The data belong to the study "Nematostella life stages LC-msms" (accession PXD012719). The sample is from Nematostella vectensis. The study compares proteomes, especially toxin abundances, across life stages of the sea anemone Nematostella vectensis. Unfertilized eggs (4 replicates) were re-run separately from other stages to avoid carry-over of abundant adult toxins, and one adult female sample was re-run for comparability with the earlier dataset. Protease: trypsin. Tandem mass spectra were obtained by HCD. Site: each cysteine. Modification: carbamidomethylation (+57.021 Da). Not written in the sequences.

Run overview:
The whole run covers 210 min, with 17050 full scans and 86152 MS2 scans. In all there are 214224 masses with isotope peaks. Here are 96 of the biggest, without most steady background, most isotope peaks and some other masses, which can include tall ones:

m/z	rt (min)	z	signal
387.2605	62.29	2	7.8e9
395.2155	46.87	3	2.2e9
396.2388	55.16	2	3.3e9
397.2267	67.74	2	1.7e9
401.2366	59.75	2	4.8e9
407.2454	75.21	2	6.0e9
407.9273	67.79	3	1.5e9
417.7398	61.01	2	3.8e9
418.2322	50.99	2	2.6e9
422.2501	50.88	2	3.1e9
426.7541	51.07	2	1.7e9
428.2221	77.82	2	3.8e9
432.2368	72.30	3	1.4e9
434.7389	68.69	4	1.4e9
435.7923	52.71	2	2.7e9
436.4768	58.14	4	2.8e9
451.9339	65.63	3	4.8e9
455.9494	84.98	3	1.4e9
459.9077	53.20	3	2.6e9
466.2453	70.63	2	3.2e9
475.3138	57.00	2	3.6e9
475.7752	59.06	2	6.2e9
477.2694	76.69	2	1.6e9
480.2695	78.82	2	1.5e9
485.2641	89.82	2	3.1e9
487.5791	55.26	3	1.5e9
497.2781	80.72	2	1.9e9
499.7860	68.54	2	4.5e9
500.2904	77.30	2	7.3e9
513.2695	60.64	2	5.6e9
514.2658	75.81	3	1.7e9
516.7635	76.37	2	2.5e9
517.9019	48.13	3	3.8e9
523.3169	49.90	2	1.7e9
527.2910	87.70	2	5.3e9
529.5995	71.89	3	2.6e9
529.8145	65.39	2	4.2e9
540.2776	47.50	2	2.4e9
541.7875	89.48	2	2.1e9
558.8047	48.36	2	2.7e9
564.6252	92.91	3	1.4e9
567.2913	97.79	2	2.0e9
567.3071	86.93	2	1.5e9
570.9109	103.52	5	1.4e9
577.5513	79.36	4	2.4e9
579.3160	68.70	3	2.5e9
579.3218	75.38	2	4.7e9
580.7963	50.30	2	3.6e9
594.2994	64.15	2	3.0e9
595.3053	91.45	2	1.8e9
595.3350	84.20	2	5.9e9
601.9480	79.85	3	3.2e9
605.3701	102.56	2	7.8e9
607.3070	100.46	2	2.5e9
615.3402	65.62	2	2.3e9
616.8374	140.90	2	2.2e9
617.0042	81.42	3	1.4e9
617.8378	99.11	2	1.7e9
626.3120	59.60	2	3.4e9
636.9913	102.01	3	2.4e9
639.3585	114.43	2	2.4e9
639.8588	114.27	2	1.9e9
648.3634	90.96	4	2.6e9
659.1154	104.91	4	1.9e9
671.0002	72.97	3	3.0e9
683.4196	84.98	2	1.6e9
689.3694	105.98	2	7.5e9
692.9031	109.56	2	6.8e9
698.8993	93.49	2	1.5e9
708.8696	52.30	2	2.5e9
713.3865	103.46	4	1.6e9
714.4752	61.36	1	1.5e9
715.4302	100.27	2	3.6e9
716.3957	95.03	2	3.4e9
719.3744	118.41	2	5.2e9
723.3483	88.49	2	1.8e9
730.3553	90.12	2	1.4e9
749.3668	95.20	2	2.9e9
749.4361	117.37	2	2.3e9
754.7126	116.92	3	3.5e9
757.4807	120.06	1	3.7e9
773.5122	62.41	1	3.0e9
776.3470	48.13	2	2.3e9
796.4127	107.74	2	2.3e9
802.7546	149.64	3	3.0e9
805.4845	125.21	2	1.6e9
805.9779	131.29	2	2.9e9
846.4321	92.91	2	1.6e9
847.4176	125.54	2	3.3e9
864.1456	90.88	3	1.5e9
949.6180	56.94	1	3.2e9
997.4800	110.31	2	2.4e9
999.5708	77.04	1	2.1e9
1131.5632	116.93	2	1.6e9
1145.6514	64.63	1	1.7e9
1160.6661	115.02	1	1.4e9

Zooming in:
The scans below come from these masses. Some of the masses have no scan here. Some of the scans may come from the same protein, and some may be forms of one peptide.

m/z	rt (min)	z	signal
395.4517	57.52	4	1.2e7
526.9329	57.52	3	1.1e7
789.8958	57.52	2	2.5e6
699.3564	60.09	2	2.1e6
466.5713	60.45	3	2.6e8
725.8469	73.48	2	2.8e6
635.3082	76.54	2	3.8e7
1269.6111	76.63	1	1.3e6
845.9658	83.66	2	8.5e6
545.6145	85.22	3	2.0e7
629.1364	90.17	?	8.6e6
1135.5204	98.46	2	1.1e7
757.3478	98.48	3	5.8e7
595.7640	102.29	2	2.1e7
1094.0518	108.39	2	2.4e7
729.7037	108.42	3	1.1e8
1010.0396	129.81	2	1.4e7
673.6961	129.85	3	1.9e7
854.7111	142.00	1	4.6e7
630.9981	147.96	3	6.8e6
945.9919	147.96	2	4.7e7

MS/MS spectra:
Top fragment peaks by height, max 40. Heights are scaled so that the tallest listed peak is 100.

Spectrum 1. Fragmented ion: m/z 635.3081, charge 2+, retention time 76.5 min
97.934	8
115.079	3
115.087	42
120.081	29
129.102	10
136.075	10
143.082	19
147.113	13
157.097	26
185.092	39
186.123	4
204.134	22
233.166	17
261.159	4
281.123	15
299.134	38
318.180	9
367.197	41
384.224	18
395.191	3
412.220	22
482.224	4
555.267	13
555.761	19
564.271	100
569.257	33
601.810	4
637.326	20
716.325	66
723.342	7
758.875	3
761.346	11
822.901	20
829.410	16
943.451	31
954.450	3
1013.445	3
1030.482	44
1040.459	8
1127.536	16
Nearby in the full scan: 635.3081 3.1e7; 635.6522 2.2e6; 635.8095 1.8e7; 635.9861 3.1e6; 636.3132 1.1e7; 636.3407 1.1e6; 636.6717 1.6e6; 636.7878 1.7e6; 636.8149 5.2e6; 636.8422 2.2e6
Identified fragments: 115.087 a2, 120.081 imm. F, 129.102 y1-H2O, 136.075 imm. Y, 143.082 b2, 147.113 y1, 157.097 PS-CO internal, 185.092 PS internal, 186.123 y2-H2O, 204.134 y2, 233.166 LF-CO internal, 261.159 LF internal, 281.123 PSN-H2O internal, 299.134 PSN internal, 367.197 y3, 412.220 PSNL internal, 482.224 y4, 555.267 y10-H2O^2+, 555.761 y10-NH3^2+, 564.271 y10^2+, 569.257 y5, 716.325 y6, 829.410 y7, 943.451 y8, 1030.482 y9, 1127.536 y10
Proposed sequence: AAPSNLFSDYGK
Reliability: firm, 99%

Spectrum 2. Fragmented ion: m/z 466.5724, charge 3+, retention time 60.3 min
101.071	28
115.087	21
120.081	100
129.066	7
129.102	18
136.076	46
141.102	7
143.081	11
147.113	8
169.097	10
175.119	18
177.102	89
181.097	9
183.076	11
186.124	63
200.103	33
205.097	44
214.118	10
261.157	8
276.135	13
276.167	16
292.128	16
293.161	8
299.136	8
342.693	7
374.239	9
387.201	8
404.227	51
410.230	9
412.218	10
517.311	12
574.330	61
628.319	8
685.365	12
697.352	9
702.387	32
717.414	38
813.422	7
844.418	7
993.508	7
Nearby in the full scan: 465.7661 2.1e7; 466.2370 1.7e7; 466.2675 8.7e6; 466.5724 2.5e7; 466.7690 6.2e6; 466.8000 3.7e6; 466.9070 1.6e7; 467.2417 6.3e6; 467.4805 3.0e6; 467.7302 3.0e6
Identified fragments: 101.071 imm. Q, 120.081 imm. F, 136.076 imm. Y, 175.119 y1, 177.102 a2, 200.103 AQ internal, 205.097 b2, 276.135 b3, 276.167 y2, 292.128 QY internal, 342.693 y6-H2O^2+, 387.201 y3-NH3, 404.227 y3, 517.311 y4, 574.330 y5, 685.365 y6-NH3, 702.387 y6, 813.422 y7-NH3, 993.508 y8
Proposed sequence: GFAQYQQGIQTR via the M+1 peak
Reliability: good, 90%

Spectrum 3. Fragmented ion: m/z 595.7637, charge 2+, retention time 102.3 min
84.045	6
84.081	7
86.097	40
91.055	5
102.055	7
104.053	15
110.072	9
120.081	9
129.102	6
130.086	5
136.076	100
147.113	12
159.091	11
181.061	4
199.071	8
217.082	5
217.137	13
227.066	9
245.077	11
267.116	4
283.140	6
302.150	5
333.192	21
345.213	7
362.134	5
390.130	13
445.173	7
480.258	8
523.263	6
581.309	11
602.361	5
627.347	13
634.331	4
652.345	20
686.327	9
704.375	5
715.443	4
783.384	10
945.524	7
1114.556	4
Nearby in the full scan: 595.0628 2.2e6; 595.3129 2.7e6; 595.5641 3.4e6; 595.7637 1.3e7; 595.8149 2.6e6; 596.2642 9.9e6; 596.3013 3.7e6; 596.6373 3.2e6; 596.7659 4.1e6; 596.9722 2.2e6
Identified fragments: 84.045 imm. E-H2O, 84.081 imm. K-NH3, 102.055 a1, 104.053 imm. M, 120.081 imm. F, 129.102 y1-H2O, 130.086 y1-NH3, 136.076 imm. Y, 147.113 y1, 159.091 imm. W, 217.082 a2, 227.066 b2-H2O, 245.077 b2, 333.192 y2, 390.130 b3-H2O, 480.258 y3, 581.309 y4, 634.331 y5-H2O, 652.345 y5, 783.384 y6
Proposed sequence: EDYMATFWK
Reliability: firm, 99%

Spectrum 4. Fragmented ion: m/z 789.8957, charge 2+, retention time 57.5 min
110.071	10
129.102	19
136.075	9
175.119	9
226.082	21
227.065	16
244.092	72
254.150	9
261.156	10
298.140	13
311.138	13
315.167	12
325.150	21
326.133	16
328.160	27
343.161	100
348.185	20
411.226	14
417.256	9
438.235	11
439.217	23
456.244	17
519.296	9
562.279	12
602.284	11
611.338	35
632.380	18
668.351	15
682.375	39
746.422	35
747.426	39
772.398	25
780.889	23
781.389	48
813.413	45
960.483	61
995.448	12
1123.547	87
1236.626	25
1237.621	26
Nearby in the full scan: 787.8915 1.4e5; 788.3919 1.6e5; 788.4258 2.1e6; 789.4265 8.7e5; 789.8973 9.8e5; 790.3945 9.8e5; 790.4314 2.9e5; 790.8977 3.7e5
Identified fragments: 110.071 imm. H, 129.102 y1-H2O, 136.075 imm. Y, 226.082 b2-H2O, 227.065 b2-NH3, 244.092 b2, 311.138 YF internal, 315.167 a3, 325.150 b3-H2O, 326.133 b3-NH3, 343.161 b3, 417.256 y3, 438.235 b4-H2O, 439.217 b4-NH3, 456.244 b4, 562.279 y9^2+, 602.284 b5-NH3, 611.338 y5, 668.351 y11^2+, 682.375 y6, 780.889 p-H2O^2+, 781.389 p-NH3^2+, 813.413 y7, 960.483 y8, 1123.547 y9, 1236.626 y10, 1237.621 y10 isotope
Proposed sequence: QDVIYFMAGHNRK
Reliability: firm, 99%

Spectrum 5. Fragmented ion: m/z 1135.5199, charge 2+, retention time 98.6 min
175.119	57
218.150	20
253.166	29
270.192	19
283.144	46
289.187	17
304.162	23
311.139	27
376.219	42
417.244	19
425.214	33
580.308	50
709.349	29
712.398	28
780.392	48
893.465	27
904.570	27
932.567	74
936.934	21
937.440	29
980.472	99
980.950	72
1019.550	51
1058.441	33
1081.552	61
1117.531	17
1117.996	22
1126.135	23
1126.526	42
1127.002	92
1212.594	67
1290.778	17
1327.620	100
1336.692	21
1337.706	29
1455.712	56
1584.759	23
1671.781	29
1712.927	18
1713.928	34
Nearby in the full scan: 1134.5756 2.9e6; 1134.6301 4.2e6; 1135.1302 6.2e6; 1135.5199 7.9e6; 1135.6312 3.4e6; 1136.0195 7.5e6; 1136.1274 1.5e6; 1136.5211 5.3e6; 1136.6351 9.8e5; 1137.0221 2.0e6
Identified fragments: 175.119 y1, 283.144 a2, 304.162 y2, 311.139 b2, 417.244 y3, 580.308 y4, 709.349 y5, 780.392 y6, 893.465 y7, 936.934 y16^2+, 937.440 y16^2+ isotope, 1058.441 b9, 1081.552 y9, 1127.002 p-NH3^2+, 1212.594 y10, 1327.620 y11, 1455.712 y12, 1584.759 y13, 1671.781 y14
Proposed sequence: FYSSNSEKDMTSLAEYIER
Reliability: firm, 99%

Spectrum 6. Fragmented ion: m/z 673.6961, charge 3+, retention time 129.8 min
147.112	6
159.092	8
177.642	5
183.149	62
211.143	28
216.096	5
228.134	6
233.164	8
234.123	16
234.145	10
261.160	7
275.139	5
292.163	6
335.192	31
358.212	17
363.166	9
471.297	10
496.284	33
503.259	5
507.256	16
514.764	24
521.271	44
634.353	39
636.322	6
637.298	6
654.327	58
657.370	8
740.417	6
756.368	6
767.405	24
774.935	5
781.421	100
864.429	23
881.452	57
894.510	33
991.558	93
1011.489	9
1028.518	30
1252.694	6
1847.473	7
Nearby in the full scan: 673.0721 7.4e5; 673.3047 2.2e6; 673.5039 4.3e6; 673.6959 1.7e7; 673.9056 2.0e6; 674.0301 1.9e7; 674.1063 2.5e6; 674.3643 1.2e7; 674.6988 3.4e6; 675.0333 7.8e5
Identified fragments: 147.112 y1, 159.092 y3-H2O^2+, 183.149 PI-CO internal, 211.143 PI internal, 216.096 SQ internal, 228.134 IN internal, 233.164 FI-CO internal, 234.145 y2, 261.160 FI internal, 275.139 b2-NH3, 292.163 b2, 335.192 y3, 358.212 FPI internal, 363.166 SQF internal, 471.297 PIFL internal, 496.284 y8^2+, 503.259 y4-H2O, 507.256 b4, 514.764 b8^2+, 521.271 y4, 634.353 y5, 636.322 b5-H2O, 637.298 b5-NH3, 654.327 b5, 767.405 b6, 781.421 y6, 864.429 b7-NH3, 881.452 b7, 894.510 y7, 991.558 y8, 1011.489 b8-NH3, 1028.518 b8
Proposed sequence: KYSQFINFPIFLWTSK
Reliability: firm, 99%

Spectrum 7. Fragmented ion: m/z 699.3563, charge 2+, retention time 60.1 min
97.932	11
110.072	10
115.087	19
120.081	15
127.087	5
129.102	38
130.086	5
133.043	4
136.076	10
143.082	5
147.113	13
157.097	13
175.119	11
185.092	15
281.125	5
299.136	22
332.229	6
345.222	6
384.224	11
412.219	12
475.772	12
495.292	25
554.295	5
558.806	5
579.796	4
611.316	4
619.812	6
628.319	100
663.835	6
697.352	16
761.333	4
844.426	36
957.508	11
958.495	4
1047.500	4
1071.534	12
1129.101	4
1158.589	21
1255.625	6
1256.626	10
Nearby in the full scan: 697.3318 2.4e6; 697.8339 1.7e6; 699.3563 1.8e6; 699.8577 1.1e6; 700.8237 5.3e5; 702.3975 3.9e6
Compared with scan 1, this peptide measures about 128.10 Da heavier. The peaks in common include scan 1's b2 and y1. Moved by the same mass: that scan's y2 to 332.229 (y3 here), y3 to 495.292 (y4 here), y5 to 697.352 (y6 here), y6 to 844.426 (y7 here), y7 to 957.508 (y8 here).
Identified fragments: 115.087 a2, 120.081 imm. F, 129.102 y1-H2O, 130.086 y1-NH3, 136.076 imm. Y, 143.082 b2, 147.113 y1, 157.097 PS-CO internal, 185.092 PS internal, 281.125 PSN-H2O internal, 299.136 PSN internal, 332.229 y3, 412.219 PSNL internal, 495.292 y4, 554.295 b6, 579.796 y10^2+, 619.812 y11-NH3^2+, 628.319 y11^2+, 663.835 y12^2+, 697.352 y6, 844.426 y7, 957.508 y8, 1071.534 y9, 1158.589 y10, 1255.625 y11
Proposed sequence: AAPSNLFSDYGKK
Reliability: firm, 99%

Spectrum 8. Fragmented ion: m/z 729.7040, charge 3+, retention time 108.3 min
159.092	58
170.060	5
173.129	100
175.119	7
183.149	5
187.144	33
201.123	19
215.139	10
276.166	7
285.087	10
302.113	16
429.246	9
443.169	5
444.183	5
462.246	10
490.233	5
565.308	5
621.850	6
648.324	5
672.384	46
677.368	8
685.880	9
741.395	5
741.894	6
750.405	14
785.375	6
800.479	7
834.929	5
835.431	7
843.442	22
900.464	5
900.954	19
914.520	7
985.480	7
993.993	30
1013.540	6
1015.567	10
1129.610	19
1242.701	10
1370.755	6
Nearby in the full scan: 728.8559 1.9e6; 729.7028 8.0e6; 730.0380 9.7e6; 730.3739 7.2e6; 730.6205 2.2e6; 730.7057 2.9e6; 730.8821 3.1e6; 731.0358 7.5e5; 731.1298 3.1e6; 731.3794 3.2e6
Identified fragments: 159.092 imm. W, 173.129 a2, 175.119 y1, 201.123 b2, 276.166 y2, 302.113 WD internal, 462.246 y3, 565.308 y9^2+, 621.850 y10^2+, 672.384 y5, 677.368 y11-NH3^2+, 685.880 y11^2+, 741.395 y12-H2O^2+, 741.894 y12-NH3^2+, 750.405 y12^2+, 800.479 y6, 834.929 y13-NH3^2+, 835.431 y13-NH3^2+ isotope, 843.442 y13^2+, 900.954 y14^2+, 914.520 y7, 985.480 y15-NH3^2+, 993.993 y15^2+, 1015.567 y8, 1129.610 y9, 1242.701 y10, 1370.755 y11
Proposed sequence: TVWDWEQLNTNKPIWTR
Reliability: firm, 99%

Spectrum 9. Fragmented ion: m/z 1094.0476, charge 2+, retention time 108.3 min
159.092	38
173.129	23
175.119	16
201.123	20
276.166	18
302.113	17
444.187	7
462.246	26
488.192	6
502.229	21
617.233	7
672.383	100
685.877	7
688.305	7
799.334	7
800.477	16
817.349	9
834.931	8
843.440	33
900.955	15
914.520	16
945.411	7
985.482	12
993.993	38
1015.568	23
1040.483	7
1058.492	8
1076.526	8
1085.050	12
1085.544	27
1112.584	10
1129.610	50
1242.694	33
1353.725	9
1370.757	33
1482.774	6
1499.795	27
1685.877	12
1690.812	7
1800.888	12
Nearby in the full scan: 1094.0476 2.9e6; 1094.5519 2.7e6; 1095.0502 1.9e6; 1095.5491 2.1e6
The same neutral mass as scan 8, at another charge and at about the same time. Recurring here: scan 8's y8, y9, y10, y11, y11^2+, y13^2+, y14^2+ and y15^2+.
Identified fragments: 159.092 imm. W, 173.129 a2, 175.119 y1, 201.123 b2, 276.166 y2, 302.113 WD internal, 444.187 WEQ internal, 462.246 y3, 488.192 WDW internal, 502.229 b4, 617.233 WDWE internal, 672.383 y5, 685.877 y11^2+, 688.305 b5, 799.334 b6-H2O, 800.477 y6, 817.349 b6, 834.931 y13-NH3^2+, 843.440 y13^2+, 900.955 y14^2+, 914.520 y7, 945.411 b7, 985.482 y15-NH3^2+, 993.993 y15^2+, 1015.568 y8, 1040.483 b8-H2O, 1058.492 b8, 1085.050 p-H2O^2+, 1085.544 p-NH3^2+, 1112.584 y9-NH3, 1129.610 y9, 1242.694 y10, 1353.725 y11-NH3, 1370.757 y11, 1482.774 y12-NH3, 1499.795 y12, 1685.877 y13, 1800.888 y14
Proposed sequence: TVWDWEQLNTNKPIWTR
Reliability: firm, 99%

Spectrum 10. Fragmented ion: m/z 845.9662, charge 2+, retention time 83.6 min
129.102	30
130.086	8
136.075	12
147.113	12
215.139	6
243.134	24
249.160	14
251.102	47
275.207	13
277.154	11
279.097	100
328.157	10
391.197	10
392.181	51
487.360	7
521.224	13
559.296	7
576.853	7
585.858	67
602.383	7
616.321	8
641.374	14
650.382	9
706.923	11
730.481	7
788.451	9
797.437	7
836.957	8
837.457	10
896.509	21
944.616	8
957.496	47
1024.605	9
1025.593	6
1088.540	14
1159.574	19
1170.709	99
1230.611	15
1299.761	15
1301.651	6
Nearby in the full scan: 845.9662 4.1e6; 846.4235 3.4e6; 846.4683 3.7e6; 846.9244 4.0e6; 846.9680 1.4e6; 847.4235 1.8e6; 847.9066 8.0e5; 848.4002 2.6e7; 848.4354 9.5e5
Identified fragments: 129.102 y1-H2O, 130.086 y1-NH3, 136.075 imm. Y, 147.113 y1, 215.139 TI internal, 243.134 LE internal, 249.160 YL-CO internal, 251.102 a2, 275.207 y2, 277.154 YL internal, 279.097 b2, 392.181 b3, 487.360 y4, 521.224 b4, 576.853 y10-H2O^2+, 585.858 y10^2+, 602.383 y5, 641.374 y11-H2O^2+, 650.382 y11^2+, 706.923 y12^2+, 730.481 y6, 788.451 y13^2+, 836.957 p-H2O^2+, 837.457 p-NH3^2+, 944.616 y8, 1170.709 y10, 1299.761 y11
Proposed sequence: DYLEPETIKDLVKK
Reliability: firm, 99%

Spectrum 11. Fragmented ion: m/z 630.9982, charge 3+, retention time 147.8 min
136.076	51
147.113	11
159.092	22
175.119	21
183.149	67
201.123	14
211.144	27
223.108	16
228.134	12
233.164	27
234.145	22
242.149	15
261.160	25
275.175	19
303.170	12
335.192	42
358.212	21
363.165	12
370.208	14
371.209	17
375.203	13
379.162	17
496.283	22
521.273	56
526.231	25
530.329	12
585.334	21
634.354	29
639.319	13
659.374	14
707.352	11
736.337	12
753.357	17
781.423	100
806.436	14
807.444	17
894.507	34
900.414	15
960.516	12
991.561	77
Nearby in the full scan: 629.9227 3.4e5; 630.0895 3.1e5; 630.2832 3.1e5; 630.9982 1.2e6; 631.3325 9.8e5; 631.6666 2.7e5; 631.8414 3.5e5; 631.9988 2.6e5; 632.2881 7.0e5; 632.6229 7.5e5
Against scan 6, the neutral mass is about 128.09 Da lighter. Recurring here: scan 6's y2, y3, y4, y5, y6, y7, y8 and y8^2+. Moved by the same mass: scan 6's b4 to 379.162 (b3 here), b5 to 526.231 (b4 here), b6 to 639.319 (b5 here), b7 to 753.357 (b6 here), b8 to 900.414 (b7 here).
Identified fragments: 136.076 imm. Y, 147.113 y1, 159.092 y3-H2O^2+, 183.149 PI-CO internal, 211.144 PI internal, 223.108 a2, 228.134 IN internal, 233.164 FI-CO internal, 234.145 y2, 261.160 FI internal, 335.192 y3, 358.212 FPI internal, 363.165 SQF internal, 375.203 FIN internal, 379.162 b3, 496.283 y8^2+, 521.273 y4, 526.231 b4, 634.354 y5, 639.319 b5, 736.337 b6-NH3, 753.357 b6, 781.423 y6, 894.507 y7, 900.414 b7, 991.561 y8
Proposed sequence: YSQFINFPIFLWTSK
Reliability: firm, 99%

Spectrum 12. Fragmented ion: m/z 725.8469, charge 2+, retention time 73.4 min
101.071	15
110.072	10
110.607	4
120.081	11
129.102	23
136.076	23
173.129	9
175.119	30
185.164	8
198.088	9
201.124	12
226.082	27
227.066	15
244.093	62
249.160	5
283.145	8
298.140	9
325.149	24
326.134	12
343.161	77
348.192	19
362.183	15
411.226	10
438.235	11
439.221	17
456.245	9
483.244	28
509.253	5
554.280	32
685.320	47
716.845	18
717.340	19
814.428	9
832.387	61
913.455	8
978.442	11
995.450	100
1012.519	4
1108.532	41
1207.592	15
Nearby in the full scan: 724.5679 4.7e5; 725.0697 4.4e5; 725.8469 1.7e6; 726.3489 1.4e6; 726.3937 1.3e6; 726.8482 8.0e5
Compared with scan 4, this peptide measures about 128.10 Da lighter. Shared peaks include that scan's b2, b3 and b4. Shifted by that mass: scan 4's y5 to 483.244 (y4 here), y6 to 554.280 (y5 here), y7 to 685.320 (y6 here), y8 to 832.387 (y7 here), y9 to 995.450 (y8 here).
Identified fragments: 101.071 a1, 110.072 imm. H, 120.081 imm. F, 136.076 imm. Y, 175.119 y1, 226.082 b2-H2O, 227.066 b2-NH3, 244.093 b2, 325.149 b3-H2O, 326.134 b3-NH3, 343.161 b3, 438.235 b4-H2O, 439.221 b4-NH3, 456.245 b4, 483.244 y4, 554.280 y5, 685.320 y6, 716.845 p-H2O^2+, 717.340 p-NH3^2+, 832.387 y7, 995.450 y8, 1108.532 y9, 1207.592 y10
Proposed sequence: QDVIYFMAGHNR
Reliability: firm, 99%

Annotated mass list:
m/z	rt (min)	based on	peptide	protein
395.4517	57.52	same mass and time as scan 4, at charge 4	QDVIYFMAGHNRK	Histidine kinase/HSP90-like ATPase domain-containing protein (A7RT97)
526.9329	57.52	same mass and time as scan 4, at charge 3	QDVIYFMAGHNRK	Histidine kinase/HSP90-like ATPase domain-containing protein (A7RT97)
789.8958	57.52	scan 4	QDVIYFMAGHNRK	Histidine kinase/HSP90-like ATPase domain-containing protein (A7RT97)
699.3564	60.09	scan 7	AAPSNLFSDYGKK	Histidine kinase/HSP90-like ATPase domain-containing protein (A7RT97)
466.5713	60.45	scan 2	GFAQYQQGIQTR via the M+1 peak	Vitellogenin (A7S177)
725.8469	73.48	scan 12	QDVIYFMAGHNR	Histidine kinase/HSP90-like ATPase domain-containing protein (A7RT97)
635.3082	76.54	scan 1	AAPSNLFSDYGK	Histidine kinase/HSP90-like ATPase domain-containing protein (A7RT97)
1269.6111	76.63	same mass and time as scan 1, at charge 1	AAPSNLFSDYGK	Histidine kinase/HSP90-like ATPase domain-containing protein (A7RT97)
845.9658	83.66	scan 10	DYLEPETIKDLVKK	Histidine kinase/HSP90-like ATPase domain-containing protein (A7RT97)
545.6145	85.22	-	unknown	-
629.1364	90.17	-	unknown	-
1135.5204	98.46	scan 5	FYSSNSEKDMTSLAEYIER	Histidine kinase/HSP90-like ATPase domain-containing protein (A7RT97)
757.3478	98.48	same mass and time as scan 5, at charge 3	FYSSNSEKDMTSLAEYIER	Histidine kinase/HSP90-like ATPase domain-containing protein (A7RT97)
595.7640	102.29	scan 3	EDYMATFWK	Histidine kinase/HSP90-like ATPase domain-containing protein (A7RT97)
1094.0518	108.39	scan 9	TVWDWEQLNTNKPIWTR	Histidine kinase/HSP90-like ATPase domain-containing protein (A7RT97)
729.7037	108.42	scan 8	TVWDWEQLNTNKPIWTR	Histidine kinase/HSP90-like ATPase domain-containing protein (A7RT97)
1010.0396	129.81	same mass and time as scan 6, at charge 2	KYSQFINFPIFLWTSK	Histidine kinase/HSP90-like ATPase domain-containing protein (A7RT97)
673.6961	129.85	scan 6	KYSQFINFPIFLWTSK	Histidine kinase/HSP90-like ATPase domain-containing protein (A7RT97)
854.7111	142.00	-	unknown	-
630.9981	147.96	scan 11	YSQFINFPIFLWTSK	Histidine kinase/HSP90-like ATPase domain-containing protein (A7RT97)
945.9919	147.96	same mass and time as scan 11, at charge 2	YSQFINFPIFLWTSK	Histidine kinase/HSP90-like ATPase domain-containing protein (A7RT97)

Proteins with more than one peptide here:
- Scans 1, 3, 4, 5, 6, 7, 8, 9, 10, 11 and 12: 10 peptides of Histidine kinase/HSP90-like ATPase domain-containing protein (NEMVEDRAFT_v1g181671, A7RT97). These scans cover residues 259-287, 346-362, 409-421, 494-502, 528-546 and 551-563 of its 847 residues.